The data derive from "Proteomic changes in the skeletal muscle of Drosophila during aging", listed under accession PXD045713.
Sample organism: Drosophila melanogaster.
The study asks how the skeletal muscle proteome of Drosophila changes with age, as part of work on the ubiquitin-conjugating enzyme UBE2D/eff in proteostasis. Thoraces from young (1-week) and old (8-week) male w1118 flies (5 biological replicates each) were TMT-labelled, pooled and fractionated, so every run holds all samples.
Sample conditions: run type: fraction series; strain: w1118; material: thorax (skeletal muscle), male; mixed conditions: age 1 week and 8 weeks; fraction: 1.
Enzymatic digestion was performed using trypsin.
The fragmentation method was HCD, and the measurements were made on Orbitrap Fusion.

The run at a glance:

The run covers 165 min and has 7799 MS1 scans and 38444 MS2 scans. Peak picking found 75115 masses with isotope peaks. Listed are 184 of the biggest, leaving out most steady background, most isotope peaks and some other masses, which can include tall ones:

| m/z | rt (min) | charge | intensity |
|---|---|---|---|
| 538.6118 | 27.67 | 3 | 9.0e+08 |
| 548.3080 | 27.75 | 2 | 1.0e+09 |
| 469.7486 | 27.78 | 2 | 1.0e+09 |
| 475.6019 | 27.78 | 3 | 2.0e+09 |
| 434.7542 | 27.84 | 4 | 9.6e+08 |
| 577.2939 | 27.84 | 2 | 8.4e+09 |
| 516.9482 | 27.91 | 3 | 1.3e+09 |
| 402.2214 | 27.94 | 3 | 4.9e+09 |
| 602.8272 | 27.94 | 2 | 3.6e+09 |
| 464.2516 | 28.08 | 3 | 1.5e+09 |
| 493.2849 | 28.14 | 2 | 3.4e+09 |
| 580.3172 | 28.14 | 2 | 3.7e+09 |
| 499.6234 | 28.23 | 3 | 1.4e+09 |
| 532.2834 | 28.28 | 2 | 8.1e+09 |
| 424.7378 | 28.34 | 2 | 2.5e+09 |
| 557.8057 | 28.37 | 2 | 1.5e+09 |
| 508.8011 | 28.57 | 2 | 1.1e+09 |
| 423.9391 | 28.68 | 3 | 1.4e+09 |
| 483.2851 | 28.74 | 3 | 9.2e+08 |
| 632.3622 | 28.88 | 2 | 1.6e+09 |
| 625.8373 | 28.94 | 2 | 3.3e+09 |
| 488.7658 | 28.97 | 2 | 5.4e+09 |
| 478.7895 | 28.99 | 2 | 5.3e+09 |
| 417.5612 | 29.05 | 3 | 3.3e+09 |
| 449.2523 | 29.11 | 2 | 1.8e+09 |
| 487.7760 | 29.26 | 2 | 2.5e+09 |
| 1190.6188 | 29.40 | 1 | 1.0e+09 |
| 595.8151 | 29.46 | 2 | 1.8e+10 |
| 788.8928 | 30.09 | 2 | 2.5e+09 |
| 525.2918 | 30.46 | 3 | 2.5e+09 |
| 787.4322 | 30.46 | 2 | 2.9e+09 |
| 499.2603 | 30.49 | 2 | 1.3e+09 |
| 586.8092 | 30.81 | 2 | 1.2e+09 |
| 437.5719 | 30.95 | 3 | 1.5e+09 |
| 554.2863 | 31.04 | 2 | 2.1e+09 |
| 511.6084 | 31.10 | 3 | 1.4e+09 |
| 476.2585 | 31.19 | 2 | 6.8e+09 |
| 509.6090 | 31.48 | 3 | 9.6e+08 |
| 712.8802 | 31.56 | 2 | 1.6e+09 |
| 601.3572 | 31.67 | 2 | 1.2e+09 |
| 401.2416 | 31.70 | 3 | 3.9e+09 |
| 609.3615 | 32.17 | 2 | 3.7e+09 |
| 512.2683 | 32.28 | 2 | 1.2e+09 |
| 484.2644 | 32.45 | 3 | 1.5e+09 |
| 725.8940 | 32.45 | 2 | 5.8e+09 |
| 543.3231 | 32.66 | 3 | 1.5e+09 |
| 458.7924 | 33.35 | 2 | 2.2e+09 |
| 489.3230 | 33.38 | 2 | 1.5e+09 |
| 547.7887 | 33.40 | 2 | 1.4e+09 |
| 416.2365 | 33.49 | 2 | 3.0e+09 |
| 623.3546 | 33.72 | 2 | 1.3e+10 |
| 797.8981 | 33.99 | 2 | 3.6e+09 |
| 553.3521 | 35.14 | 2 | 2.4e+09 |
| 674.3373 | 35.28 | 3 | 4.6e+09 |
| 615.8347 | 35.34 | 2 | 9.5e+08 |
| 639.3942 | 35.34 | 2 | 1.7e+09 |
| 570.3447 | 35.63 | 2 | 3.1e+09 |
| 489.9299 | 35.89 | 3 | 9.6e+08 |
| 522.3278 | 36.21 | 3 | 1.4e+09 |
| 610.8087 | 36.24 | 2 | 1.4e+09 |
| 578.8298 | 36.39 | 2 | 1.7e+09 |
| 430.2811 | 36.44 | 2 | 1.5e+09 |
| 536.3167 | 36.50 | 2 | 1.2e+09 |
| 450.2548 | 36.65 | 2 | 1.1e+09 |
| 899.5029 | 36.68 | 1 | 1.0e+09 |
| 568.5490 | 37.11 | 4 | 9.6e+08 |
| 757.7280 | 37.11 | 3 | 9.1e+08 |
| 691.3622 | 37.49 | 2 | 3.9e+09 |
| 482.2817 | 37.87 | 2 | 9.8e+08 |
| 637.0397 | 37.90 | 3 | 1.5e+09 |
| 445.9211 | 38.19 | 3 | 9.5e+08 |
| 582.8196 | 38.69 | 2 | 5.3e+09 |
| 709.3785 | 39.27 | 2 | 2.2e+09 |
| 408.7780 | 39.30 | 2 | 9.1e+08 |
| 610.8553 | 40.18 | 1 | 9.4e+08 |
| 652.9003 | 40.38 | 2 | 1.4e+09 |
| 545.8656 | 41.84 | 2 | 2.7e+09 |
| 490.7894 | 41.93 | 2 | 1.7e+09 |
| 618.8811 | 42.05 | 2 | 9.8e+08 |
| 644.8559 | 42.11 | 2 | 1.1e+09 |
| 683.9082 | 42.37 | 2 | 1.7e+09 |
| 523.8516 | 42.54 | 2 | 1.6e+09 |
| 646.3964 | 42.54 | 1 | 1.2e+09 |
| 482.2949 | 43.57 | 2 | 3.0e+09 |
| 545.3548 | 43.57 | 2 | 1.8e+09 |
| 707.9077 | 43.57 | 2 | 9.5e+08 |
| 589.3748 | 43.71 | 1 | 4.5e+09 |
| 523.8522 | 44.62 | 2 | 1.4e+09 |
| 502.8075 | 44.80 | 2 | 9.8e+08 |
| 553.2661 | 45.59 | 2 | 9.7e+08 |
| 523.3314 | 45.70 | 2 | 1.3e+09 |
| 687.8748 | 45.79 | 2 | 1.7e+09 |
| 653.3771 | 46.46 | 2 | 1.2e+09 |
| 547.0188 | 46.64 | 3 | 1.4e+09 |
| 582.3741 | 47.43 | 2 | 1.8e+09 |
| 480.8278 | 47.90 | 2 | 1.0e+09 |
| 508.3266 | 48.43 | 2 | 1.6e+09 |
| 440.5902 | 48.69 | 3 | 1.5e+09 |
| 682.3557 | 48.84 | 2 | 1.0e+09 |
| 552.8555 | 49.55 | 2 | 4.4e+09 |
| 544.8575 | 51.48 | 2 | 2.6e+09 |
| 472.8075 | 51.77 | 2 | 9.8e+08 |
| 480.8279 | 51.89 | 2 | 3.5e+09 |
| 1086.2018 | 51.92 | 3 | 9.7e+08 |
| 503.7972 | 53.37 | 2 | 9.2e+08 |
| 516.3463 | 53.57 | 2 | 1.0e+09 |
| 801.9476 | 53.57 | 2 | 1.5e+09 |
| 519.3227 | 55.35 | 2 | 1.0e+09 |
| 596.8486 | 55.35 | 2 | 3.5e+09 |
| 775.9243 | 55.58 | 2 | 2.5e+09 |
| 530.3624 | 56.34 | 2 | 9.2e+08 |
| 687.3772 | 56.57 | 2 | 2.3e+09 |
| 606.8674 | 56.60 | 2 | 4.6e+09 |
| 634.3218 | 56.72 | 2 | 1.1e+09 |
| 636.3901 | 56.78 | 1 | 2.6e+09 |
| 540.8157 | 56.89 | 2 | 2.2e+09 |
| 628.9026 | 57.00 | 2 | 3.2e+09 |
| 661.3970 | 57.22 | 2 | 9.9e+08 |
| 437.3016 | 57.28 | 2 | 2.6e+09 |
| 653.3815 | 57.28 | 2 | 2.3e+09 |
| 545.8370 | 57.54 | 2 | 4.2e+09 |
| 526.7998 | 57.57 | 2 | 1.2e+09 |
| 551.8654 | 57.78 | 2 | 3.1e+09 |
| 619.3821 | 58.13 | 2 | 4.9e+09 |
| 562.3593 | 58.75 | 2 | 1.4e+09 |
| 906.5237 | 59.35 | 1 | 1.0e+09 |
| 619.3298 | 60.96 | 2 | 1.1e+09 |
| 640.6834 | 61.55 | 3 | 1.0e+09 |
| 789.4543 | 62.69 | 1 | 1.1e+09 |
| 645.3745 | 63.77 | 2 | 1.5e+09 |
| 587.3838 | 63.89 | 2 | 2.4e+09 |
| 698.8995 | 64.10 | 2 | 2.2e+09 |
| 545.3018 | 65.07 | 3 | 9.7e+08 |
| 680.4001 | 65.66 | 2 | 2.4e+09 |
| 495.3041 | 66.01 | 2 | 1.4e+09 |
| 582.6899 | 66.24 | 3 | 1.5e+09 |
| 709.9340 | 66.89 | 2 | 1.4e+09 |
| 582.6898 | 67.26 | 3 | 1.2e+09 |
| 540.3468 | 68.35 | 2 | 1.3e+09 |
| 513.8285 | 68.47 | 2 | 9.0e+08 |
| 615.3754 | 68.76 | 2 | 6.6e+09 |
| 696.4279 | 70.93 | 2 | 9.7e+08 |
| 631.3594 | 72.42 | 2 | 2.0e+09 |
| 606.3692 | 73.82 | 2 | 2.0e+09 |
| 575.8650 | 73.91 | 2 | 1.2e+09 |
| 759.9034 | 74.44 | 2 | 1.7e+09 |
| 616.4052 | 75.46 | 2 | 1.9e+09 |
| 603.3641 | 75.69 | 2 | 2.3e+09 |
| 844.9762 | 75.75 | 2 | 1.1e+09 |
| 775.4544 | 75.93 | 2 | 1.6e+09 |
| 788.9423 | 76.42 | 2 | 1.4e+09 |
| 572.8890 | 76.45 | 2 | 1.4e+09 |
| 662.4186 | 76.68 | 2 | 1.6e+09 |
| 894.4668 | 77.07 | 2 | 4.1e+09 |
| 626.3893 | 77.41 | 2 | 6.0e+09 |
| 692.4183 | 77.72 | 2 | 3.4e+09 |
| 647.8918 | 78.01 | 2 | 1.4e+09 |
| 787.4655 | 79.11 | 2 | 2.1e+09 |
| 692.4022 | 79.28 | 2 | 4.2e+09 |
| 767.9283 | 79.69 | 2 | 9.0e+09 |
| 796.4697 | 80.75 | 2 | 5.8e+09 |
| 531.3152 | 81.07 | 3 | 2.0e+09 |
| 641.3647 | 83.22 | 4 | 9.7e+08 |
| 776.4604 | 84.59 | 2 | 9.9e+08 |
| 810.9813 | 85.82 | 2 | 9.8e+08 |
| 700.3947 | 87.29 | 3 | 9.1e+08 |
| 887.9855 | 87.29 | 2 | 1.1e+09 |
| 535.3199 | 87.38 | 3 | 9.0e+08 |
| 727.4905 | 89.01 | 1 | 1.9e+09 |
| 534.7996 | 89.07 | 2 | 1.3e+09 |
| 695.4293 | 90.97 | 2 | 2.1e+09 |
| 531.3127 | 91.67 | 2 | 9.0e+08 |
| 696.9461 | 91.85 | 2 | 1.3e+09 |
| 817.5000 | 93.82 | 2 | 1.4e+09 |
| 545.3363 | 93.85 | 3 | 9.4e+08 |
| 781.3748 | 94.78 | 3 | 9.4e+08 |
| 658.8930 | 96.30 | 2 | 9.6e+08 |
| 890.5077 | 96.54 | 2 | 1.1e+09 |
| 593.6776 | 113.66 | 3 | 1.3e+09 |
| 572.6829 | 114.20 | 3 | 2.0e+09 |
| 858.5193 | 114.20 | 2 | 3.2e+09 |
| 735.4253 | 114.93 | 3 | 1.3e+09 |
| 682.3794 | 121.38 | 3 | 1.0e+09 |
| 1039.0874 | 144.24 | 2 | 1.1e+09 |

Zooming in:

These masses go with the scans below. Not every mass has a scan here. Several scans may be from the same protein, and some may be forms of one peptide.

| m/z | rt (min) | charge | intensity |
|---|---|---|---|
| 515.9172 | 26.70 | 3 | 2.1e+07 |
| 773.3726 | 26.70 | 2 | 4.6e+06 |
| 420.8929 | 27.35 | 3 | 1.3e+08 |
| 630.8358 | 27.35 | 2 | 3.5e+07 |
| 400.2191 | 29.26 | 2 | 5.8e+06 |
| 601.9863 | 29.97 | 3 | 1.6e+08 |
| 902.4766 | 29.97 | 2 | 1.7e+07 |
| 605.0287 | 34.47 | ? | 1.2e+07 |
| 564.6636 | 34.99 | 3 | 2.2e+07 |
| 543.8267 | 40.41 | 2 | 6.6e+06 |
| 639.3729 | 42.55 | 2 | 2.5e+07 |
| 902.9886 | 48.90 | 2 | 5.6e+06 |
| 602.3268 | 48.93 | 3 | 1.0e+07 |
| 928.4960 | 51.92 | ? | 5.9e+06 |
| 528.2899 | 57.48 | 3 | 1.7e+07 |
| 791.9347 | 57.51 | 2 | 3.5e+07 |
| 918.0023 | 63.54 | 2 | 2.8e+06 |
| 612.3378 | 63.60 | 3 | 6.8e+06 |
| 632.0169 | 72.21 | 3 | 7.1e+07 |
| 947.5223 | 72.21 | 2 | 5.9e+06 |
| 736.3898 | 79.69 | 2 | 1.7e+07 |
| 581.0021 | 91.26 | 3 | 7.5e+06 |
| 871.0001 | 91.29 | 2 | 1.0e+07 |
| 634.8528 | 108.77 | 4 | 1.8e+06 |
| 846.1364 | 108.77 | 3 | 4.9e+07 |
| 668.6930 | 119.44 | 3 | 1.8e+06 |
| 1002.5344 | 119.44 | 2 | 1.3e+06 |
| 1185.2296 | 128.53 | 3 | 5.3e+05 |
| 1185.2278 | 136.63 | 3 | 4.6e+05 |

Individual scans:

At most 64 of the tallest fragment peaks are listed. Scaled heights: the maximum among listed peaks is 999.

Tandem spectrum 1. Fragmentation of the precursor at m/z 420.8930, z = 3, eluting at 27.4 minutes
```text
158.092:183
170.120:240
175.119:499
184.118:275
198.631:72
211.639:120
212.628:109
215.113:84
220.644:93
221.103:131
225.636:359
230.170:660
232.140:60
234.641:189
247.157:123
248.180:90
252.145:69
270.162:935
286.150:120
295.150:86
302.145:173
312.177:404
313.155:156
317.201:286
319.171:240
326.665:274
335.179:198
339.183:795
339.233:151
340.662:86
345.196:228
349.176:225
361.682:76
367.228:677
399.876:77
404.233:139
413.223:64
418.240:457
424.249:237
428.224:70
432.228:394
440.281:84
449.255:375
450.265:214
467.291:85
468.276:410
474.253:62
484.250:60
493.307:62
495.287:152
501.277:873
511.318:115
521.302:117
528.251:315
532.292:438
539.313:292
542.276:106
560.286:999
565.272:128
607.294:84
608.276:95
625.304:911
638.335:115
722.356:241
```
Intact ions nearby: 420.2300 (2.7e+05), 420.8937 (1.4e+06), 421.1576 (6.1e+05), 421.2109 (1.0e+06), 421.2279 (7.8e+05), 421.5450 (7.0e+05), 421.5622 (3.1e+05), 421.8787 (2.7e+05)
Interpreted peaks:
175.119,y(1)
312.177,y(2)
528.251,y(4)
625.304,y(5)
313.155,y(5)++
722.356,y(6)
361.682,y(6)++
367.228,b(1)
184.118,b(1)++
468.276,b(2)
234.641,b(2)++
539.313,b(3)
270.162,b(3)++
158.092,y(1)-NH3
295.150,y(2)-NH3
607.294,y(5)-H2O
608.276,y(5)-NH3
450.265,b(2)-H2O
225.636,b(2)-H2O++
521.302,b(3)-H2O
339.233,a(1)
440.281,a(2)
511.318,a(3)
230.170,intact tag
Call: (tmt)-HTAPPSEHR
Chance of being right: 99%

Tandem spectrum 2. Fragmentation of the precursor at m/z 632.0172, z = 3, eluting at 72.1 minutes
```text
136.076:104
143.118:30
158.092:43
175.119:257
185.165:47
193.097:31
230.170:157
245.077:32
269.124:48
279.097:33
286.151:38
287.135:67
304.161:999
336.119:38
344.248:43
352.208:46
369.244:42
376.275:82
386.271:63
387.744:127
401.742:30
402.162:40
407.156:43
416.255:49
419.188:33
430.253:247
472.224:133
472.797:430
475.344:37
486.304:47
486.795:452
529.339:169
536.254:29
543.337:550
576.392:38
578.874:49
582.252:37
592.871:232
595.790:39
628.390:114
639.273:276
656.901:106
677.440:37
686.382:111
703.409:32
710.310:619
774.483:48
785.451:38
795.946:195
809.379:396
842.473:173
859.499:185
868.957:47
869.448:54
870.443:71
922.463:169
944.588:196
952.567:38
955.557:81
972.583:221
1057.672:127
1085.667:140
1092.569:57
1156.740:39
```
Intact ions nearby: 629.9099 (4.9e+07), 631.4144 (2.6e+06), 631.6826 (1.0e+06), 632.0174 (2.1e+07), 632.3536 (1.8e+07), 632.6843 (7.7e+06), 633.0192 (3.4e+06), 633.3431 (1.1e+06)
Interpreted peaks:
175.119,y(1)
304.161,y(2)
419.188,y(3)
582.252,y(4)
639.273,y(5)
710.310,y(6)
809.379,y(7)
922.463,y(8)
1092.569,y(10)
386.271,b(1)
703.409,b(4)
352.208,b(4)++
401.742,b(5)++
859.499,b(6)
430.253,b(6)++
972.583,b(7)
486.795,b(7)++
1085.667,b(8)
543.337,b(8)++
592.871,b(9)++
628.390,b(10)++
656.901,b(11)++
795.946,b(13)++
158.092,y(1)-NH3
286.151,y(2)-H2O
287.135,y(2)-NH3
402.162,y(3)-NH3
686.382,b(4)-NH3
785.451,b(5)-NH3
842.473,b(6)-NH3
955.557,b(7)-NH3
944.588,a(7)
1057.672,a(8)
245.077,internal-DE
279.097,internal-YD
336.119,internal-GYD
407.156,internal-AGYD
136.076,imm. Y
230.170,intact tag
Call: (tmt)-RPYGVGLLVAGYDER
Chance of being right: 99%

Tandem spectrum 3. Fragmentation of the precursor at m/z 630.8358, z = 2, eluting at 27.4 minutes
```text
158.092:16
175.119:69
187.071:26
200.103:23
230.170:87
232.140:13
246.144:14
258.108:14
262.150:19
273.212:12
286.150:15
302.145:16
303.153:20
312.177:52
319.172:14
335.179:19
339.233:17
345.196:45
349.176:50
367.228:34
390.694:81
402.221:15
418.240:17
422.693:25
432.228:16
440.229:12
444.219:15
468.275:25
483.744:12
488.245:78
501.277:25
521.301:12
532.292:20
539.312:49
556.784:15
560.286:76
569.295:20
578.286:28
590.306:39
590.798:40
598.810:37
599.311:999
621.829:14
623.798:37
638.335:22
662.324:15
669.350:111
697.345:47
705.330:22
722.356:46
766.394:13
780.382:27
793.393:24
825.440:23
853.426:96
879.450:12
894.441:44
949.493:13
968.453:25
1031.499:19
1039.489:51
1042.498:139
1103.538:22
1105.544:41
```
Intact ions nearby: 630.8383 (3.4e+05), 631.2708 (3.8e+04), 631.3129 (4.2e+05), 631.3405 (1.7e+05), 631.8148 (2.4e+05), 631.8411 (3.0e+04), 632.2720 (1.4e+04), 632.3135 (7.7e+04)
The same neutral mass as scan 1, in a different charge state and at about the same time. Recurring here: that scan's b(1), b(2), b(3), y(1), y(2) and y(6).
Interpreted peaks:
175.119,y(1)
312.177,y(2)
722.356,y(6)
793.393,y(7)
894.441,y(8)
367.228,b(1)
468.275,b(2)
539.312,b(3)
949.493,b(7)
158.092,y(1)-NH3
705.330,y(6)-NH3
521.301,b(3)-H2O
339.233,a(1)
621.829,parent-H2O++
230.170,intact tag
Call: (tmt)-HTAPPSEHR
Chance of being right: 90%

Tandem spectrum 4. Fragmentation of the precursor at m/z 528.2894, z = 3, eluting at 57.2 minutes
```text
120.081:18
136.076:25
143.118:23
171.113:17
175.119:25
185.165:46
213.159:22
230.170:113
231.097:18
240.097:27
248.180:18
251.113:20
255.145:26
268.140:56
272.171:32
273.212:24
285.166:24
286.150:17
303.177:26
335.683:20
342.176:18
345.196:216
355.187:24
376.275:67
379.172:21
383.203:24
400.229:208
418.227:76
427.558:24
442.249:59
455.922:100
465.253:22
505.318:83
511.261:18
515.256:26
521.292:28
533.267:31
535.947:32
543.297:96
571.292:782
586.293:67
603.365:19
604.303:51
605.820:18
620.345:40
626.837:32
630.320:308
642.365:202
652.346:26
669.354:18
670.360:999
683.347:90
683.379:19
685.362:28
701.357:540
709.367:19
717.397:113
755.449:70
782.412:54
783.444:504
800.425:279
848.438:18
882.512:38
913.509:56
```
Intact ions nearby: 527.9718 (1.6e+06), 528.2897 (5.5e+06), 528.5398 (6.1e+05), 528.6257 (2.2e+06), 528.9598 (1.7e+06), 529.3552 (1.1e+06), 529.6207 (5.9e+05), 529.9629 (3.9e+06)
Interpreted peaks:
272.171,y(2)
400.229,y(3)
630.320,y(5)
701.357,y(6)
800.425,y(7)
913.509,y(8)
345.196,b(1)
442.249,b(2)
571.292,b(3)
670.360,b(4)
783.444,b(5)
882.512,b(6)
255.145,y(2)-NH3
383.203,y(3)-NH3
511.261,y(4)-H2O
683.347,y(6)-H2O
342.176,y(6)-H2O++
782.412,y(7)-H2O
652.346,b(4)-H2O
543.297,a(3)
642.365,a(4)
755.449,a(5)
143.118,internal-VA-CO
171.113,internal-VA
185.165,internal-VL-CO
213.159,internal-VL
231.097,internal-TE
285.166,internal-QR
515.256,internal-TEQR
230.170,intact tag
Call: (tmt)-DPEVLVATEQRP
Chance of being right: 90%

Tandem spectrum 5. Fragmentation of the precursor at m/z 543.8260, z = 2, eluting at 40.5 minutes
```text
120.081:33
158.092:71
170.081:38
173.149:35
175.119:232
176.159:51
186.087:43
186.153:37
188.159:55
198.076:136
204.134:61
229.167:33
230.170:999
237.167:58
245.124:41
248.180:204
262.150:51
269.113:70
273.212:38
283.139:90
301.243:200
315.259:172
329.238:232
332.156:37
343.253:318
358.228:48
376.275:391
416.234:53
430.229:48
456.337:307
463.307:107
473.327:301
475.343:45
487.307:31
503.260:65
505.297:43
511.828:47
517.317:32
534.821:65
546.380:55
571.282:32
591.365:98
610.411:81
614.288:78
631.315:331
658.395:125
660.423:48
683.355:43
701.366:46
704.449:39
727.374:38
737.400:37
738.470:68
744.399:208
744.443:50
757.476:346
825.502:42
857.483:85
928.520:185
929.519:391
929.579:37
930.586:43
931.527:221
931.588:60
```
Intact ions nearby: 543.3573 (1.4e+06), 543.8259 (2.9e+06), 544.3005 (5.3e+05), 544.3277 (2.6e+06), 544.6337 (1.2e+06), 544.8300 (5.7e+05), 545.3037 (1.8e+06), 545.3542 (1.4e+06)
Interpreted peaks:
175.119,y(1)
262.150,y(2)
631.315,y(6)
744.399,y(7)
343.253,b(1)
456.337,b(2)
610.411,b(4)
738.470,b(5)
825.502,b(6)
158.092,y(1)-NH3
245.124,y(2)-NH3
332.156,y(3)-NH3
614.288,y(6)-NH3
727.374,y(7)-NH3
315.259,a(1)
534.821,parent-H2O++
283.139,internal-PGQ
230.170,intact tag
Call: (tmt)-ILPGQSSR
Chance of being right: 99%

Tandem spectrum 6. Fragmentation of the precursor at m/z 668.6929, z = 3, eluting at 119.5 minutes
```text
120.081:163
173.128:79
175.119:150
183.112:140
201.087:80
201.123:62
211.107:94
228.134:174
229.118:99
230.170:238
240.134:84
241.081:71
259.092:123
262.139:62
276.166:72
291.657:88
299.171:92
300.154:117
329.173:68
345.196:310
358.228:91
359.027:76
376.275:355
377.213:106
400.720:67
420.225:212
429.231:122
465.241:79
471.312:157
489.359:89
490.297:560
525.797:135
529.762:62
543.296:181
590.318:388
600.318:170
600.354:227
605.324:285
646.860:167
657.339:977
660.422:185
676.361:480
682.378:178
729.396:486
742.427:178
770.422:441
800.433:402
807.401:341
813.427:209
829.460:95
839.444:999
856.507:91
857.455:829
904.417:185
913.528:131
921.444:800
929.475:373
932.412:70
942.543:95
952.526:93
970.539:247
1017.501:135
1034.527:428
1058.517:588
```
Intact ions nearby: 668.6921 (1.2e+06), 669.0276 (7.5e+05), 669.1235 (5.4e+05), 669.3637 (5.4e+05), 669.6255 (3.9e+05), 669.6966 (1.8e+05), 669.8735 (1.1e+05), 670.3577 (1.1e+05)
Interpreted peaks:
175.119,y(1)
276.166,y(2)
377.213,y(3)
490.297,y(4)
605.324,y(5)
676.361,y(6)
807.401,y(7)
921.444,y(8)
1034.527,y(9)
345.196,b(1)
543.296,b(3)
600.318,b(4)
657.339,b(5)
770.422,b(6)
857.455,b(7)
970.539,b(8)
904.417,y(8)-NH3
1017.501,y(9)-NH3
839.444,b(7)-H2O
952.526,b(8)-H2O
742.427,a(6)
829.460,a(7)
942.543,a(8)
173.128,internal-LS-CO
183.112,internal-LS-H2O
201.123,internal-LS
228.134,internal-LN
229.118,internal-DL
300.154,internal-ADL
230.170,intact tag
Call: (tmt)-DPTGGLSILNMADLTTR
Chance of being right: 99%

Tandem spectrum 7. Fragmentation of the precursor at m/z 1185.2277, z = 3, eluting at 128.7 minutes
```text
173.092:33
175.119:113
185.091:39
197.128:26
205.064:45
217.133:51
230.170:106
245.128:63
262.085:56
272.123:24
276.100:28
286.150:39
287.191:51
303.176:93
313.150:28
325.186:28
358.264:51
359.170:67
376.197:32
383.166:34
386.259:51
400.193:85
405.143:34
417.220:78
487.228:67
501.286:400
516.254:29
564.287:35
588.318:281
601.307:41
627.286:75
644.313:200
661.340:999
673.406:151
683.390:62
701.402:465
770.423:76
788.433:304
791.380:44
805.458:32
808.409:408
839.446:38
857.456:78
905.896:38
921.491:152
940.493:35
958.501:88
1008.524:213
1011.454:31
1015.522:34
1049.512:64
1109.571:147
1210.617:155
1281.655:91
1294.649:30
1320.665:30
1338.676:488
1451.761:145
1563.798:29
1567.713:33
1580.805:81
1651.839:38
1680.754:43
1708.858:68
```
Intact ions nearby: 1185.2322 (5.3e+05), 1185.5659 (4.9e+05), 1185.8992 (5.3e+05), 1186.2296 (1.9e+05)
Interpreted peaks:
175.119,y(1)
303.176,y(2)
417.220,y(3)
564.287,y(4)
661.340,y(5)
808.409,y(6)
921.491,y(7)
1008.524,y(8)
1109.571,y(9)
1210.617,y(10)
1281.655,y(11)
1338.676,y(12)
1451.761,y(13)
1580.805,y(14)
1651.839,y(15)
1708.858,y(16)
287.191,b(1)
386.259,b(2)
501.286,b(3)
588.318,b(4)
701.402,b(5)
788.433,b(6)
1049.512,b(9)
286.150,y(2)-NH3
400.193,y(3)-NH3
644.313,y(5)-NH3
791.380,y(6)-NH3
1320.665,y(12)-H2O
683.390,b(5)-H2O
770.423,b(6)-H2O
1680.754,b(15)-H2O
358.264,a(2)
673.406,a(5)
173.092,internal-AT
205.064,internal-CT
217.133,internal-FP-CO
245.128,internal-FP
262.085,internal-NM[+15.9949]
276.100,internal-GM[+15.9949]A
359.170,internal-PFN
405.143,internal-M[+15.9949]GAE
487.228,internal-PFNQ
230.170,intact tag
Call: [+229.1629]-GVDSISCTGM[+15.9949]ATICNM[+15.9949]GAEIGATTSLFPFNQR
Chance of being right: 90%

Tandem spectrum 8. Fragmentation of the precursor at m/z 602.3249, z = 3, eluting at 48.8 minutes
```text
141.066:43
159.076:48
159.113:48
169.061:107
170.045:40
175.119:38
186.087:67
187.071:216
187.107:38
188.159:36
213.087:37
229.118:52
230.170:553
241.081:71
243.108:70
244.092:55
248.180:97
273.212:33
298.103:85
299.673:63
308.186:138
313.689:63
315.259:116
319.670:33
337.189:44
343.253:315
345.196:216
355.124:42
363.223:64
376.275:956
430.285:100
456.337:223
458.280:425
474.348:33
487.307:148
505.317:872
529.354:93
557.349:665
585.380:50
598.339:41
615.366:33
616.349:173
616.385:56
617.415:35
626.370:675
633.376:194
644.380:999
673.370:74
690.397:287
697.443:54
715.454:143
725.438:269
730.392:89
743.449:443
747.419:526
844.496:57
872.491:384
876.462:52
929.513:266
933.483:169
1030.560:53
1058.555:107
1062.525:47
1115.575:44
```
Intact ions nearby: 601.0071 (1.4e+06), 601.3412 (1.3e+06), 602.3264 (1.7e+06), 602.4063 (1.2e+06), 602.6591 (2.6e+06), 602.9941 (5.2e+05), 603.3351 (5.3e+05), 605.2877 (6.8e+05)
Interpreted peaks:
376.275,y(1)
505.317,y(2)
633.376,y(3)
690.397,y(4)
747.419,y(5)
876.462,y(6)
933.483,y(7)
1062.525,y(8)
345.196,b(1)
458.280,b(2)
557.349,b(3)
644.380,b(4)
743.449,b(5)
872.491,b(6)
929.513,b(7)
1058.555,b(8)
1115.575,b(9)
487.307,y(2)-H2O
615.366,y(3)-H2O
616.349,y(3)-NH3
308.186,y(3)-H2O++
673.370,y(4)-NH3
337.189,y(4)-NH3++
730.392,y(5)-NH3
626.370,b(4)-H2O
725.438,b(5)-H2O
430.285,a(2)
529.354,a(3)
616.385,a(4)
715.454,a(5)
844.496,a(6)
1030.560,a(8)
159.076,internal-EG-CO
159.113,internal-VS-CO
169.061,internal-EG-H2O
186.087,internal-GQ
187.071,internal-EG
187.107,internal-VS
229.118,internal-VE
243.108,internal-GGQ
244.092,internal-GEG
230.170,intact tag
Call: (tmt)-DLVSVEGEGGQEK(tmt)
Chance of being right: 99%

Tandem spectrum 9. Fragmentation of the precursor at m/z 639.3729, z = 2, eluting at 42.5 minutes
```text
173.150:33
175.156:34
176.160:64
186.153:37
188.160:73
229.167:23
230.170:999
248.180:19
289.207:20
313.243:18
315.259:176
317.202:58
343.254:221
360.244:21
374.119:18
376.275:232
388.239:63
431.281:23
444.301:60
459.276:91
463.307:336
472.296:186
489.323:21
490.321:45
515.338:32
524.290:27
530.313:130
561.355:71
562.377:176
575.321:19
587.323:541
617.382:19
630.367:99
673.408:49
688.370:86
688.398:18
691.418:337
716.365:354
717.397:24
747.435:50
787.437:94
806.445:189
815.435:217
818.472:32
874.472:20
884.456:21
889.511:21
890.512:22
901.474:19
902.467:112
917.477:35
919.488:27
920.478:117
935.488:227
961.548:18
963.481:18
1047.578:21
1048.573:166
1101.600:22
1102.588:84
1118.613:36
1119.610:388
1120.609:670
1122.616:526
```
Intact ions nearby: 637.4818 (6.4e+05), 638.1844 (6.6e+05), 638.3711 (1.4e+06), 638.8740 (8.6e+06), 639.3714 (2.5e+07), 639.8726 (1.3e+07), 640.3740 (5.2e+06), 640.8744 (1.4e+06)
Interpreted peaks:
376.275,y(1)
463.307,y(2)
562.377,y(3)
691.418,y(4)
806.445,y(5)
935.488,y(6)
343.254,b(1)
472.296,b(2)
587.323,b(3)
716.365,b(4)
815.435,b(5)
902.467,b(6)
673.408,y(4)-H2O
917.477,y(6)-H2O
884.456,b(6)-H2O
315.259,a(1)
444.301,a(2)
688.370,a(4)
787.437,a(5)
874.472,a(6)
630.367,parent-H2O++
374.119,internal-EDE
230.170,intact tag
Call: (tmt)-LEDEVSK(tmt)
Chance of being right: 99%
Likely interfering peptide: (tmt)-SAAAWANK(tmt), 2+, precursor 638.87. Ions: b(2) 388.239, b(3) 459.276, y(2) 490.321, b(4) 530.313, y(3) 561.355, y(4) 747.435, y(5) 818.472, y(6) 889.511, b(7) 901.474

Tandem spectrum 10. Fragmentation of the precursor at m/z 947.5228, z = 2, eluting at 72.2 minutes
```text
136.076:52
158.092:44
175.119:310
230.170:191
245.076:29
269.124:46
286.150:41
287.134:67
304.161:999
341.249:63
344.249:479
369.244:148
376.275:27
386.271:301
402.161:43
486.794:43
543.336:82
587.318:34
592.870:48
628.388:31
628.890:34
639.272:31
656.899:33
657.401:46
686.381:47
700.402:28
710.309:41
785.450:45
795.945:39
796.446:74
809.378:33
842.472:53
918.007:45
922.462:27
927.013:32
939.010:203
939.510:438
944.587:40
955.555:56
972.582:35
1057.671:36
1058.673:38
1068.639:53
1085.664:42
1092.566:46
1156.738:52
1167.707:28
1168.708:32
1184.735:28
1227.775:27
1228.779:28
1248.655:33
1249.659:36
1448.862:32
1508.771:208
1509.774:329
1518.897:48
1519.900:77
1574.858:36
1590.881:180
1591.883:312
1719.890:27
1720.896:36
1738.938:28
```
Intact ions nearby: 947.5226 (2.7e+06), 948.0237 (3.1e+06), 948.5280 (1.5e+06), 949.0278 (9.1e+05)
The same neutral mass as scan 2, in a different charge state and at about the same time. The peaks in common include scan 2's b(13)++, y(1), y(2), y(5), y(6), y(7), y(8) and y(10).
Interpreted peaks:
175.119,y(1)
304.161,y(2)
639.272,y(5)
710.309,y(6)
809.378,y(7)
922.462,y(8)
1092.566,y(10)
1248.655,y(12)
1508.771,y(14)
386.271,b(1)
972.582,b(7)
486.794,b(7)++
1085.664,b(8)
543.336,b(8)++
1184.735,b(9)
592.870,b(9)++
628.388,b(10)++
656.899,b(11)++
1590.881,b(13)
795.945,b(13)++
158.092,y(1)-NH3
286.150,y(2)-H2O
287.134,y(2)-NH3
402.161,y(3)-NH3
587.318,y(11)-H2O++
686.381,b(4)-NH3
785.450,b(5)-NH3
842.472,b(6)-NH3
955.555,b(7)-NH3
1068.639,b(8)-NH3
1167.707,b(9)-NH3
944.587,a(7)
1057.671,a(8)
1156.738,a(9)
939.010,parent-NH3++
245.076,internal-DE
136.076,imm. Y
230.170,intact tag
628.890,b(10)++ isotope
657.401,b(11)++ isotope
796.446,b(13)++ isotope
939.510,parent-NH3++ isotope
1058.673,a(8) isotope
1168.708,b(9)-NH3 isotope
1249.659,y(12) isotope
1509.774,y(14) isotope
1591.883,b(13) isotope
Call: (tmt)-RPYGVGLLVAGYDER
Chance of being right: 99%

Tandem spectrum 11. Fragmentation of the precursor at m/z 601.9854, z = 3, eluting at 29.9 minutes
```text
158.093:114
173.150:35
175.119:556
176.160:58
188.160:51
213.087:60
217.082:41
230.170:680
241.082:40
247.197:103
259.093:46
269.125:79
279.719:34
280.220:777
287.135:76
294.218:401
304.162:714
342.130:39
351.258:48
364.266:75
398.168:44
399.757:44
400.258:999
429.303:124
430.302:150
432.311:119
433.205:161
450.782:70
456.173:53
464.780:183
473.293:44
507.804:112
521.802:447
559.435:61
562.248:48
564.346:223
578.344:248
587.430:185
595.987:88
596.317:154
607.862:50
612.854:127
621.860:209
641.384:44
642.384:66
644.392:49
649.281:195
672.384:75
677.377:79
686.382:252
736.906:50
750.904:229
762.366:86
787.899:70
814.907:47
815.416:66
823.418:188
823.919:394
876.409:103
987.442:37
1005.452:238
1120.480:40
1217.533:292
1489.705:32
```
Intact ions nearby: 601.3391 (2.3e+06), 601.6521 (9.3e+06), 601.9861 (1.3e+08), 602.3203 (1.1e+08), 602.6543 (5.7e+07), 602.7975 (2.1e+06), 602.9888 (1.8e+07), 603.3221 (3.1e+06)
Interpreted peaks:
175.119,y(1)
304.162,y(2)
433.205,y(3)
562.248,y(4)
649.281,y(5)
762.366,y(6)
876.409,y(7)
1005.452,y(8)
1120.480,y(9)
1217.533,y(10)
587.430,b(1)
294.218,b(1)++
400.258,b(3)++
464.780,b(4)++
521.802,b(5)++
578.344,b(6)++
621.860,b(7)++
686.382,b(8)++
750.904,b(9)++
158.093,y(1)-NH3
287.135,y(2)-NH3
987.442,y(8)-H2O
612.854,b(7)-H2O++
677.377,b(8)-H2O++
559.435,a(1)
595.987,parent-H2O+++
596.317,parent-NH3+++
213.087,internal-PD
217.082,internal-SE
241.082,internal-EE-H2O
259.093,internal-EE
342.130,internal-PDE
456.173,internal-PDEN
230.170,intact tag
Call: (tmt)-K(tmt)PDENLSEEER
Chance of being right: 99%

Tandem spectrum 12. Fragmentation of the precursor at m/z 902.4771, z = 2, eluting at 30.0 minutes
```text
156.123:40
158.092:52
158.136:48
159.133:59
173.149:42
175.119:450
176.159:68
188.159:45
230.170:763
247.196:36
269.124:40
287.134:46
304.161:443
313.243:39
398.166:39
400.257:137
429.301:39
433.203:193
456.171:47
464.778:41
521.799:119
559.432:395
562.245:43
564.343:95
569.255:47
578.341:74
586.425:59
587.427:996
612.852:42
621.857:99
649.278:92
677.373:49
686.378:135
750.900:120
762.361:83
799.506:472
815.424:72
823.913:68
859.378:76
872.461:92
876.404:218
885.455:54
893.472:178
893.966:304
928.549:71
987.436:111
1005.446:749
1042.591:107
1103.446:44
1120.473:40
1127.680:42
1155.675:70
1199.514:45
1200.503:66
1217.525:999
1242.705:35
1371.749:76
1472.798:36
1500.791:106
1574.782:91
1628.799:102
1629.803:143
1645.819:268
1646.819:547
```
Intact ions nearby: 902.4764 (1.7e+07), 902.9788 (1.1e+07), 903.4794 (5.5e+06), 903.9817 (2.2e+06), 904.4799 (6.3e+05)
The same neutral mass as scan 11, in a different charge state and at about the same time. The peaks in common include scan 11's y(3), y(4), y(5), y(6), y(7), y(8), y(9) and y(10).
Interpreted peaks:
175.119,y(1)
304.161,y(2)
433.203,y(3)
562.245,y(4)
649.278,y(5)
762.361,y(6)
876.404,y(7)
1005.446,y(8)
1120.473,y(9)
1217.525,y(10)
587.427,b(1)
799.506,b(3)
928.549,b(4)
1042.591,b(5)
521.799,b(5)++
1155.675,b(6)
578.341,b(6)++
1242.705,b(7)
621.857,b(7)++
1371.749,b(8)
686.378,b(8)++
1500.791,b(9)
750.900,b(9)++
815.424,b(10)++
158.092,y(1)-NH3
287.134,y(2)-NH3
859.378,y(7)-NH3
987.436,y(8)-H2O
1103.446,y(9)-NH3
1199.514,y(10)-H2O
1200.503,y(10)-NH3
612.852,b(7)-H2O++
677.373,b(8)-H2O++
559.432,a(1)
1127.680,a(6)
1472.798,a(9)
893.472,parent-H2O++
893.966,parent-NH3++
456.171,internal-PDEN
569.255,internal-PDENL
230.170,intact tag
Call: (tmt)-K(tmt)PDENLSEEER
Chance of being right: 99%

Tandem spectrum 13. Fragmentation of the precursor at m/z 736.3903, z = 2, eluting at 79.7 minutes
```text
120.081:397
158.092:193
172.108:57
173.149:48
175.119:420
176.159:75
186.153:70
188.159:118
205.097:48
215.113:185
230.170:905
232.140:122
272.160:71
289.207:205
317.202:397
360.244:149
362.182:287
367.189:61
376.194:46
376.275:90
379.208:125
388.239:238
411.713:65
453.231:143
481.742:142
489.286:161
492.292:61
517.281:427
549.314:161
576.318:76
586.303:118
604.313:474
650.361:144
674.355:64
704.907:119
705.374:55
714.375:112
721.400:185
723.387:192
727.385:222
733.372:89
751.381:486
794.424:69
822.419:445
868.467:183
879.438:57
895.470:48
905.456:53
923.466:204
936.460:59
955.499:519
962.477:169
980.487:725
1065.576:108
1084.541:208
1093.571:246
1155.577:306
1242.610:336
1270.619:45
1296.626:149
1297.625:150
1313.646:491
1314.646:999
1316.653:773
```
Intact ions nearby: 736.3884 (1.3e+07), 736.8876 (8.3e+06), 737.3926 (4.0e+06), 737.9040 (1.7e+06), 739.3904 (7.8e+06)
Interpreted peaks:
175.119,y(1)
232.140,y(2)
379.208,y(3)
492.292,y(4)
549.314,y(5)
650.361,y(6)
721.400,y(7)
868.467,y(8)
955.499,y(9)
1084.541,y(10)
1155.577,y(11)
317.202,b(1)
388.239,b(2)
517.281,b(3)
604.313,b(4)
751.381,b(5)
822.419,b(6)
923.466,b(7)
980.487,b(8)
1093.571,b(9)
158.092,y(1)-NH3
215.113,y(2)-NH3
362.182,y(3)-NH3
586.303,b(4)-H2O
733.372,b(5)-H2O
905.456,b(7)-H2O
962.477,b(8)-H2O
289.207,a(1)
360.244,a(2)
489.286,a(3)
576.318,a(4)
723.387,a(5)
794.424,a(6)
895.470,a(7)
1065.576,a(9)
727.385,parent-H2O++
205.097,internal-FG
272.160,internal-TGL
120.081,imm. F
230.170,intact tag
Call: (tmt)-SAESFATGLFGR
Chance of being right: 99%

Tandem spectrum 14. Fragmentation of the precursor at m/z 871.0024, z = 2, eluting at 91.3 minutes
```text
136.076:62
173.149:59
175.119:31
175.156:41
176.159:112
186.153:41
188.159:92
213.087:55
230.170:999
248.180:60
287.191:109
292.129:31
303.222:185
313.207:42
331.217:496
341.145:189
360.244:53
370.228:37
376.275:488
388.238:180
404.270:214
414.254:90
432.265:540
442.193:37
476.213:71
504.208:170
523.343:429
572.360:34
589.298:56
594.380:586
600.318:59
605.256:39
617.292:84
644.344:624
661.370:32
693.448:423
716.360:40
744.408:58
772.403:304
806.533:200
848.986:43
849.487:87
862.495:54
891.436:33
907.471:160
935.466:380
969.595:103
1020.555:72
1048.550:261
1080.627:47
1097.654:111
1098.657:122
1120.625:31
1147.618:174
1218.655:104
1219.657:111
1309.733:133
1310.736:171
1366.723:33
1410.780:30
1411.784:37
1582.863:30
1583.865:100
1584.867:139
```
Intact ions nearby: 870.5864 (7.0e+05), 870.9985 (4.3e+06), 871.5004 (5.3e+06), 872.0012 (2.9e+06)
Interpreted peaks:
376.275,y(1)
523.343,y(2)
594.380,y(3)
693.448,y(4)
806.533,y(5)
969.595,y(6)
1097.654,y(7)
1309.733,y(9)
1410.780,y(10)
331.217,b(1)
432.265,b(2)
644.344,b(4)
772.403,b(5)
935.466,b(6)
1048.550,b(7)
1147.618,b(8)
1218.655,b(9)
1080.627,y(7)-NH3
414.254,b(2)-H2O
303.222,a(1)
404.270,a(2)
744.408,a(5)
907.471,a(6)
1020.555,a(7)
213.087,internal-PD
292.129,internal-QY
341.145,internal-PDQ
442.193,internal-TPDQ
504.208,internal-PDQY
617.292,internal-PDQYI
716.360,internal-PDQYIV
136.076,imm. Y
230.170,intact tag
1098.657,y(7) isotope
1219.657,b(9) isotope
1310.736,y(9) isotope
1411.784,y(10) isotope
Call: (tmt)-TTPDQYIVAFK(tmt)
Chance of being right: 99%

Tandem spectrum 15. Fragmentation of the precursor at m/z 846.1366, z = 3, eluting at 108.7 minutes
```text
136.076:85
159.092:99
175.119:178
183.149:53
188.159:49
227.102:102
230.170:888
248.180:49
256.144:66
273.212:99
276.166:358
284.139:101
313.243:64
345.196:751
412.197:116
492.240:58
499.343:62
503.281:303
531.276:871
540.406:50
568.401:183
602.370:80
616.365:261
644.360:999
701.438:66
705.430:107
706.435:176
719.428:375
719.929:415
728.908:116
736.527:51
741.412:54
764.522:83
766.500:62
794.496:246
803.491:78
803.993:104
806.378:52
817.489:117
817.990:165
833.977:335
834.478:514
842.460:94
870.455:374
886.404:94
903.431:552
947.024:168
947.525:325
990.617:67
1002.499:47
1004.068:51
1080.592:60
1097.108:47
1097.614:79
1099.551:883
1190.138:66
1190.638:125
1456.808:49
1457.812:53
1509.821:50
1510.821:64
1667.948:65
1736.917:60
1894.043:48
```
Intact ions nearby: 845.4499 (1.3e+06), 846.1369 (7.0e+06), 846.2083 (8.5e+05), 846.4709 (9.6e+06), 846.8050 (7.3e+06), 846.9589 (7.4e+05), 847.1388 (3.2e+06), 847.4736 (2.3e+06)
Interpreted peaks:
175.119,y(1)
276.166,y(2)
492.240,y(4)
806.378,y(6)
903.431,y(7)
1002.499,y(8)
1099.551,y(9)
1456.808,y(10)
728.908,y(10)++
833.977,y(12)++
947.024,y(14)++
345.196,b(1)
531.276,b(2)
644.360,b(3)
741.412,b(4)
870.455,b(5)
1080.592,b(7)
719.428,b(8)++
817.489,b(10)++
886.404,y(7)-NH3
503.281,a(2)
616.365,a(3)
842.460,a(5)
227.102,internal-PE
256.144,internal-PW-CO
284.139,internal-PW
412.197,internal-PWQ
568.401,internal-PLK(tmt)
764.522,internal-PLK(tmt)PV
794.496,internal-PEPLK(tmt)
159.092,imm. W
230.170,intact tag
719.929,b(8)++ isotope
817.990,b(10)++ isotope
834.478,y(12)++ isotope
947.525,y(14)++ isotope
1457.812,y(10) isotope
Call: (tmt)-DWLPEPLK(tmt)PVPWQSETR
Chance of being right: 99%

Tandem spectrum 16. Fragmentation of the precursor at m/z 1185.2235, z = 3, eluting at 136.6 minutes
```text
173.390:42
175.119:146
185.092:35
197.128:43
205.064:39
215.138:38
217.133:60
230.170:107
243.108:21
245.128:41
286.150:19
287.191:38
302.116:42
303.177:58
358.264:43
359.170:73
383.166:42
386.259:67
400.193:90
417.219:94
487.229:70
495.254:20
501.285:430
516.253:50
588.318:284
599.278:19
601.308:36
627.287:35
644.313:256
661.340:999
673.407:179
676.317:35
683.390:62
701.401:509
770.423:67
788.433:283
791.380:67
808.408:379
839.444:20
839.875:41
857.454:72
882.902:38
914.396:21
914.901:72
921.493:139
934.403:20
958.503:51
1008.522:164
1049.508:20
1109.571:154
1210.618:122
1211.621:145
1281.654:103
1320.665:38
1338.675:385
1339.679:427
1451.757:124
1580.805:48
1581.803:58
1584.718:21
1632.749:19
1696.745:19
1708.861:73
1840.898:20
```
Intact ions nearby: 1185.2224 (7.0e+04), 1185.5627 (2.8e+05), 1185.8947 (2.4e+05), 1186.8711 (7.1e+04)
The same precursor as scan 7, but 8 min later. The peaks in common include that scan's y(8), y(9), y(10), y(11), y(12), y(13), y(14) and y(16).
Interpreted peaks:
175.119,y(1)
303.177,y(2)
417.219,y(3)
661.340,y(5)
808.408,y(6)
921.493,y(7)
1008.522,y(8)
1109.571,y(9)
1210.618,y(10)
1281.654,y(11)
1338.675,y(12)
1451.757,y(13)
1580.805,y(14)
1708.861,y(16)
287.191,b(1)
386.259,b(2)
501.285,b(3)
588.318,b(4)
701.401,b(5)
788.433,b(6)
1049.508,b(9)
1584.718,b(14)
286.150,y(2)-NH3
400.193,y(3)-NH3
644.313,y(5)-NH3
791.380,y(6)-NH3
1320.665,y(12)-H2O
683.390,b(5)-H2O
770.423,b(6)-H2O
358.264,a(2)
673.407,a(5)
197.128,internal-TI-H2O
205.064,internal-CT
215.138,internal-TI
217.133,internal-FP-CO
243.108,internal-NQ
245.128,internal-FP
359.170,internal-PFN
487.229,internal-PFNQ
230.170,intact tag
1211.621,y(10) isotope
1339.679,y(12) isotope
1581.803,y(14) isotope
Call: [+229.1629]-GVDSISCTGM[+15.9949]ATICNM[+15.9949]GAEIGATTSLFPFNQR
Chance of being right: 90%

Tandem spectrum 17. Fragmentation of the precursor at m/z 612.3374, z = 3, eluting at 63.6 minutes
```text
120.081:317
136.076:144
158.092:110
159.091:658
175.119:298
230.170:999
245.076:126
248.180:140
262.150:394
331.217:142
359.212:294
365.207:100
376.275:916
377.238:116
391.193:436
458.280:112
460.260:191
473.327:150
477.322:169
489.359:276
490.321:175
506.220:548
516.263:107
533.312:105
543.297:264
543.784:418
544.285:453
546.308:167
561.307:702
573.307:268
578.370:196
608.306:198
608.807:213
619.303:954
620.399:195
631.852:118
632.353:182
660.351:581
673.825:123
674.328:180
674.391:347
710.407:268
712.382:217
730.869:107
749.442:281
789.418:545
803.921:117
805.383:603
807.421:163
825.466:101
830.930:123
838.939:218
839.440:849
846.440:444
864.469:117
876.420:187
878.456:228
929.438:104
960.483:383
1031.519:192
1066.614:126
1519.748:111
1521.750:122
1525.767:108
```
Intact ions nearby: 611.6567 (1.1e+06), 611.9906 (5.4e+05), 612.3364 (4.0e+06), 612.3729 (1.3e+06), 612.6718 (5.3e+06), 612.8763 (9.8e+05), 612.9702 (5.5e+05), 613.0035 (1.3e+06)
Interpreted peaks:
376.275,y(1)
489.359,y(2)
620.399,y(3)
749.442,y(4)
864.469,y(5)
631.852,y(8)++
359.212,b(1)
458.280,b(2)
573.307,b(3)
365.207,b(4)++
543.784,b(7)++
608.306,b(8)++
673.825,b(9)++
712.382,b(4)-NH3
825.466,b(5)-NH3
331.217,a(1)
230.170,intact tag
544.285,b(7)++ isotope
608.807,b(8)++ isotope
632.353,y(8)++ isotope
674.328,b(9)++ isotope
Call: (tmt)-EVDRLEDEMIK(tmt)
Chance of being right: 99%
Likely interfering peptide: (tmt)-ETTLDGNAWLDESR, 3+, precursor 612.64. Ions: y(1) 175.119, y(2) 262.150, y(3) 391.193, b(2) 460.260, y(4) 506.220, b(3) 561.307, y(5) 619.303, b(4) 674.391, b(5) 789.418, y(6) 805.383, b(6) 846.440, y(7) 876.420, b(7) 960.483, b(8) 1031.519

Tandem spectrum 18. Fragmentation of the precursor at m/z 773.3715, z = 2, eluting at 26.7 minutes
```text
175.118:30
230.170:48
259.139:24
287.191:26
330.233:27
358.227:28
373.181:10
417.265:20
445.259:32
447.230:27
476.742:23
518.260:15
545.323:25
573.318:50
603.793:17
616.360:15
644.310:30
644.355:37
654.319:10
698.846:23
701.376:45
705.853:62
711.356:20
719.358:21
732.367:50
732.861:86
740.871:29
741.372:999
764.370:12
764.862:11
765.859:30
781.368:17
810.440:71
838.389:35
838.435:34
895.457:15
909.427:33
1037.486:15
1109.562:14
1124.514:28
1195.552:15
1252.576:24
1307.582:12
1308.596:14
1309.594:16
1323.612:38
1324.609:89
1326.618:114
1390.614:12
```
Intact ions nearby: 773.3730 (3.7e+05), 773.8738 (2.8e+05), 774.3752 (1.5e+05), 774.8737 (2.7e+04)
Interpreted peaks:
175.118,y(1)
447.230,y(4)
287.191,b(1)
358.227,b(2)
445.259,b(3)
573.318,b(4)
644.355,b(5)
701.376,b(6)
838.435,b(7)
895.457,b(8)
476.742,b(9)++
259.139,y(2)-NH3
373.181,y(3)-NH3
644.310,y(7)-CH4SO
781.368,y(8)-CH4SO
838.389,y(9)-CH4SO
909.427,y(10)-CH4SO
1037.486,y(11)-CH4SO
1124.514,y(12)-CH4SO
1195.552,y(13)-CH4SO
1252.576,b(12)-H2O
330.233,a(2)
417.265,a(3)
545.323,a(4)
616.360,a(5)
810.440,a(7)
741.372,parent-CH4SO++
764.370,parent-H2O++
764.862,parent-NH3++
230.170,intact tag
Call: (tmt)-GASQAGHGGM(ox)GNTR
Chance of being right: 99%

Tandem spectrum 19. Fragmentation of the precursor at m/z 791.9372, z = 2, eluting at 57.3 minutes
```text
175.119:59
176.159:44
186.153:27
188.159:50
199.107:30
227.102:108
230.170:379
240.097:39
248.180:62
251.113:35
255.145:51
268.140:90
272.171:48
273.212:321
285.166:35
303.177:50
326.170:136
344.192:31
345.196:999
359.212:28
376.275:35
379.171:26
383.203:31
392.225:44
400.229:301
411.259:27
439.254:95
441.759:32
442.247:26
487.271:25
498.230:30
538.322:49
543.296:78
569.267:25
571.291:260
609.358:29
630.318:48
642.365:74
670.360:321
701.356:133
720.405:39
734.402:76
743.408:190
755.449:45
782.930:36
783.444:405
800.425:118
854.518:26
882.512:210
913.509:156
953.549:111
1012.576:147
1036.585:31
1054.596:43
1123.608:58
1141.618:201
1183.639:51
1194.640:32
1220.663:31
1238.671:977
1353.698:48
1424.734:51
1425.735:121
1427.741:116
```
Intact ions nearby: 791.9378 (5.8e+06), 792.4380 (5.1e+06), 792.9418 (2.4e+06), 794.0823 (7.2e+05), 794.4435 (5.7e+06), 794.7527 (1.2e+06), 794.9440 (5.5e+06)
The same neutral mass as scan 4, at another charge and at about the same time. The peaks in common include scan 4's b(5), b(6), y(2), y(3), y(5), y(6), y(7) and y(8).
Interpreted peaks:
272.171,y(2)
400.229,y(3)
630.318,y(5)
701.356,y(6)
800.425,y(7)
913.509,y(8)
1012.576,y(9)
1141.618,y(10)
1238.671,y(11)
345.196,b(1)
442.247,b(2)
571.291,b(3)
670.360,b(4)
783.444,b(5)
882.512,b(6)
953.549,b(7)
1054.596,b(8)
1183.639,b(9)
734.402,b(11)++
255.145,y(2)-NH3
383.203,y(3)-NH3
1123.608,y(10)-H2O
1220.663,y(11)-H2O
1036.585,b(8)-H2O
543.296,a(3)
642.365,a(4)
755.449,a(5)
854.518,a(6)
782.930,parent-H2O++
199.107,internal-PE-CO
227.102,internal-PE
285.166,internal-QR
326.170,internal-PEV
439.254,internal-PEVL
538.322,internal-PEVLV
609.358,internal-PEVLVA
230.170,intact tag
Call: (tmt)-DPEVLVATEQRP
Chance of being right: 99%

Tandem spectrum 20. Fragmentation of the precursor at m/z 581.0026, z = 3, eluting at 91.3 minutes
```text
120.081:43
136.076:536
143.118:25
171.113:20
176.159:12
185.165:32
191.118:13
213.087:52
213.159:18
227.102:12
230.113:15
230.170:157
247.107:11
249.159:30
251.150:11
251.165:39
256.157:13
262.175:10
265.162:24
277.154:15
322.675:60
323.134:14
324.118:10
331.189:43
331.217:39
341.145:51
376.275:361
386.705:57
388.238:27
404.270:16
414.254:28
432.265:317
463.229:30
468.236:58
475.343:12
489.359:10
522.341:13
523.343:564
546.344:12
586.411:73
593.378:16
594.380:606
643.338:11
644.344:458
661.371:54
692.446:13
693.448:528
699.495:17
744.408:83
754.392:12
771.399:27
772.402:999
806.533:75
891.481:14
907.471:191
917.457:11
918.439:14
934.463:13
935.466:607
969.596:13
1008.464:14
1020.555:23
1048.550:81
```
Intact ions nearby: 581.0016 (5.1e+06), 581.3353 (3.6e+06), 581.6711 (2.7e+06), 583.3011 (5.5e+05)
The same neutral mass as scan 14, in a different charge state and at about the same time. Recurring here: that scan's b(6), b(7), y(1), y(2), y(3), y(4), y(5) and y(6).
Interpreted peaks:
376.275,y(1)
523.343,y(2)
262.175,y(2)++
594.380,y(3)
693.448,y(4)
806.533,y(5)
969.596,y(6)
331.217,b(1)
432.265,b(2)
644.344,b(4)
772.402,b(5)
935.466,b(6)
1048.550,b(7)
414.254,b(2)-H2O
754.392,b(5)-H2O
917.457,b(6)-H2O
918.439,b(6)-NH3
404.270,a(2)
744.408,a(5)
907.471,a(6)
1020.555,a(7)
143.118,internal-VA-CO
171.113,internal-VA
185.165,internal-IV-CO
213.087,internal-PD
213.159,internal-IV
249.159,internal-YI-CO
277.154,internal-YI
341.145,internal-PDQ
120.081,imm. F
136.076,imm. Y
230.170,intact tag
Call: (tmt)-TTPDQYIVAFK(tmt)
Chance of being right: 99%

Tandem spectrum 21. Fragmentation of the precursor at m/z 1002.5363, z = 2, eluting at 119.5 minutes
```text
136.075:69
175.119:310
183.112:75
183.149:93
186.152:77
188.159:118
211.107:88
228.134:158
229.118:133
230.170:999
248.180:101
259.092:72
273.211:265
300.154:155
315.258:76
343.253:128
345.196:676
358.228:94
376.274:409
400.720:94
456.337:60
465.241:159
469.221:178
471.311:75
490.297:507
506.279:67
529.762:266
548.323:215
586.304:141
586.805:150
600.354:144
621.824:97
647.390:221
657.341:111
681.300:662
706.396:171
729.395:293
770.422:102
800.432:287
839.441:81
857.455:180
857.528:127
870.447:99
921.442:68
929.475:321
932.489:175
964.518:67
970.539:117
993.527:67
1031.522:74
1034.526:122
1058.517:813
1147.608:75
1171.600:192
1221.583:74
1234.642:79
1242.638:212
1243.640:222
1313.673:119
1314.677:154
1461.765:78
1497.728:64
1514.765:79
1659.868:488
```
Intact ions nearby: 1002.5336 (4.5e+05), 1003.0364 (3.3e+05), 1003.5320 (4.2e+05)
The same neutral mass as scan 6, at another charge and at about the same time. Shared peaks include that scan's b(5), b(6), b(7), b(8), y(1), y(4), y(8) and y(9).
Interpreted peaks:
175.119,y(1)
490.297,y(4)
921.442,y(8)
1034.526,y(9)
1147.608,y(10)
1234.642,y(11)
1461.765,y(14)
1659.868,y(16)
345.196,b(1)
657.341,b(5)
770.422,b(6)
857.455,b(7)
970.539,b(8)
1514.765,b(13)
839.441,b(7)-H2O
1497.728,b(13)-NH3
993.527,parent-H2O++
228.134,internal-GGL
300.154,internal-ADL
230.170,intact tag
Call: (tmt)-DPTGGLSILNMADLTTR
Chance of being right: 99%

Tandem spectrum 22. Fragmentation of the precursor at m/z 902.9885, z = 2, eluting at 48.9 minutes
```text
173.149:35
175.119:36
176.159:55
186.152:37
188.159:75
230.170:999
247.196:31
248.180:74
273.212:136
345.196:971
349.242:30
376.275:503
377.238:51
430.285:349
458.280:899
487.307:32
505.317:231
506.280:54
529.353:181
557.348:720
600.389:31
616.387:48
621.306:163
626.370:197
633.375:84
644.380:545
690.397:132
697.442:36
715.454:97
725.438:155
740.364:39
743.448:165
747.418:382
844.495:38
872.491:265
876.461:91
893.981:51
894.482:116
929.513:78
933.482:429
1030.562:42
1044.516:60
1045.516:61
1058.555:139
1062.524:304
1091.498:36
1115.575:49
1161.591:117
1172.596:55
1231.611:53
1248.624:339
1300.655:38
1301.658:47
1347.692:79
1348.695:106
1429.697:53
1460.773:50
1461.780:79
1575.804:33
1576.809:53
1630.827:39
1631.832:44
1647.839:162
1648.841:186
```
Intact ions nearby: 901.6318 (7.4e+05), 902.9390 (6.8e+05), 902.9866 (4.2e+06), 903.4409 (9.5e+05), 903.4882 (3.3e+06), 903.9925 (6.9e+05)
The same neutral mass as scan 8, in a different charge state and at about the same time. Shared peaks include scan 8's y(1), y(2), y(3), y(4), y(5), y(6), y(7) and y(8).
Interpreted peaks:
376.275,y(1)
505.317,y(2)
633.375,y(3)
690.397,y(4)
747.418,y(5)
876.461,y(6)
933.482,y(7)
1062.524,y(8)
1161.591,y(9)
1248.624,y(10)
1347.692,y(11)
1460.773,y(12)
345.196,b(1)
458.280,b(2)
557.348,b(3)
644.380,b(4)
743.448,b(5)
872.491,b(6)
929.513,b(7)
1058.555,b(8)
1115.575,b(9)
1172.596,b(10)
1300.655,b(11)
1429.697,b(12)
487.307,y(2)-H2O
1044.516,y(8)-H2O
626.370,b(4)-H2O
725.438,b(5)-H2O
430.285,a(2)
529.353,a(3)
616.387,a(4)
715.454,a(5)
844.495,a(6)
1030.562,a(8)
893.981,parent-H2O++
230.170,intact tag
1045.516,y(8)-H2O isotope
1301.658,b(11) isotope
1348.695,y(11) isotope
1461.780,y(12) isotope
Call: (tmt)-DLVSVEGEGGQEK(tmt)
Chance of being right: 99%

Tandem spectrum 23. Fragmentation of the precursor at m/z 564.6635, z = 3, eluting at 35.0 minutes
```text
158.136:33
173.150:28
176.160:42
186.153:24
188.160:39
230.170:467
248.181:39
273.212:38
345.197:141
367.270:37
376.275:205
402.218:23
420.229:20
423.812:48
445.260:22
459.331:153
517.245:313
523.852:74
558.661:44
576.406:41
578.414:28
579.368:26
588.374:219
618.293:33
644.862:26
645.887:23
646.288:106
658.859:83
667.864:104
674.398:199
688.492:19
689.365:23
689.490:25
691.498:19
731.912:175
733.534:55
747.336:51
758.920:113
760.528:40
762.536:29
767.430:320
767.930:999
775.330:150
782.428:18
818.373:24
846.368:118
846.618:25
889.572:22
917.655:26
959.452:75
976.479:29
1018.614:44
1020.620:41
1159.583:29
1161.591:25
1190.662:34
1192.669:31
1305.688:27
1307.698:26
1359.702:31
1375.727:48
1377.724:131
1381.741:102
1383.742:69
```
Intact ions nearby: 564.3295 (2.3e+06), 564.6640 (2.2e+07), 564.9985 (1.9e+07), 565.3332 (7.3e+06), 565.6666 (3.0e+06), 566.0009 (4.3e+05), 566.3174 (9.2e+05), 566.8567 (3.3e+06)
Interpreted peaks:
376.275,y(1)
733.534,y(2)
367.270,y(2)++
846.618,y(3)
423.812,y(3)++
917.655,y(4)
459.331,y(4)++
523.852,y(5)++
588.374,y(6)++
645.887,y(7)++
674.398,y(8)++
345.197,b(1)
402.218,b(2)
517.245,b(3)
646.288,b(4)
775.330,b(5)
846.368,b(6)
959.452,b(7)
658.859,b(8)++
579.368,y(6)-H2O++
618.293,a(4)
747.336,a(5)
818.373,a(6)
558.661,parent-H2O+++
230.170,intact tag
Call: (tmt)-DGDEEALK(tmt)K(tmt)
Chance of being right: 99%

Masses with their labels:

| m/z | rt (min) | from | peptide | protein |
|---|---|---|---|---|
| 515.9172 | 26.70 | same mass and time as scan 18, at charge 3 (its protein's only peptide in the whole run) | (tmt)-GASQAGHGGM(ox)GNTR | GH21596p (Q9I7J0) (rests on one peptide) |
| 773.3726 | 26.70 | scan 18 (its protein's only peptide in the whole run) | (tmt)-GASQAGHGGM(ox)GNTR | GH21596p (Q9I7J0) (rests on one peptide) |
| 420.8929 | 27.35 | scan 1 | (tmt)-HTAPPSEHR | Glt |
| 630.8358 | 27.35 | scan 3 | (tmt)-HTAPPSEHR | Glt |
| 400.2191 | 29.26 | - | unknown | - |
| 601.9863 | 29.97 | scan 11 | (tmt)-K(tmt)PDENLSEEER | Cdc37 |
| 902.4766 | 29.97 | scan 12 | (tmt)-K(tmt)PDENLSEEER | Cdc37 |
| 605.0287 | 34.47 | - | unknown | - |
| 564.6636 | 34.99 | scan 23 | (tmt)-DGDEEALK(tmt)K(tmt) | Cdc37 |
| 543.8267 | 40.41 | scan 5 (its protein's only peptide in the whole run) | (tmt)-ILPGQSSR | Uncharacterized protein, isoform B (M9NE98) (rests on one peptide) |
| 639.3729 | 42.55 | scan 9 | (tmt)-LEDEVSK(tmt) | a variant or close relative of IP16008p (Q058U3) |
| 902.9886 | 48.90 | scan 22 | (tmt)-DLVSVEGEGGQEK(tmt) | Syt1 |
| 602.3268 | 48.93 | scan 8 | (tmt)-DLVSVEGEGGQEK(tmt) | Syt1 |
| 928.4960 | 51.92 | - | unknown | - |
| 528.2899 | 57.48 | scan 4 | (tmt)-DPEVLVATEQRP | Prosalpha6 |
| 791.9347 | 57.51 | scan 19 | (tmt)-DPEVLVATEQRP | Prosalpha6 |
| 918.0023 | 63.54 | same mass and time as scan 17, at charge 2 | (tmt)-EVDRLEDEMIK(tmt) | IP16008p (Q058U3) |
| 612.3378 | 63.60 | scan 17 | (tmt)-EVDRLEDEMIK(tmt) | IP16008p (Q058U3) |
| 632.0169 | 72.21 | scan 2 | (tmt)-RPYGVGLLVAGYDER | Prosalpha6 |
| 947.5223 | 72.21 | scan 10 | (tmt)-RPYGVGLLVAGYDER | Prosalpha6 |
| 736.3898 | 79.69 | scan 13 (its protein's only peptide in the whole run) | (tmt)-SAESFATGLFGR | Mipp2 (rests on one peptide) |
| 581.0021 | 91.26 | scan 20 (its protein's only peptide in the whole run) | (tmt)-TTPDQYIVAFK(tmt) | ry (rests on one peptide) |
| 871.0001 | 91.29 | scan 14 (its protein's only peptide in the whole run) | (tmt)-TTPDQYIVAFK(tmt) | ry (rests on one peptide) |
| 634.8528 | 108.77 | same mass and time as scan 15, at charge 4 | (tmt)-DWLPEPLK(tmt)PVPWQSETR | Glt |
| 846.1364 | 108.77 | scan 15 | (tmt)-DWLPEPLK(tmt)PVPWQSETR | Glt |
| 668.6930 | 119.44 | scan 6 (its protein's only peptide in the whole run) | (tmt)-DPTGGLSILNMADLTTR | Venom dipeptidyl peptidase 4 (Q8IR04) (rests on one peptide) |
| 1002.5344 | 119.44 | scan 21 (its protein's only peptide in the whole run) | (tmt)-DPTGGLSILNMADLTTR | Venom dipeptidyl peptidase 4 (Q8IR04) (rests on one peptide) |
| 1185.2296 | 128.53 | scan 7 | [+229.1629]-GVDSISCTGM[+15.9949]ATICNM[+15.9949]GAEIGATTSLFPFNQR | mAcon1 |
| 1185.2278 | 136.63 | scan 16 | [+229.1629]-GVDSISCTGM[+15.9949]ATICNM[+15.9949]GAEIGATTSLFPFNQR | mAcon1 |

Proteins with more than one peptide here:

- Scans 1, 3 and 15: 2 peptides of Glutactin (Glt, P33438). These scans cover residues 37-53 and 413-421 of its 1026 residues.
- Scans 2, 4, 10 and 19: 2 peptides of Proteasome subunit alpha type-1 (Prosalpha6, P12881). These scans cover residues 126-140 and 268-279 of its 279 residues.
- Scans 9 and 17: 2 peptides of IP16008p (CG4898-RF, Q058U3) or of its close relatives.
- Scans 11, 12 and 23: 2 peptides of Hsp90 co-chaperone Cdc37 (Cdc37, Q24276). These scans cover residues 72-80 and 130-140 of its 389 residues.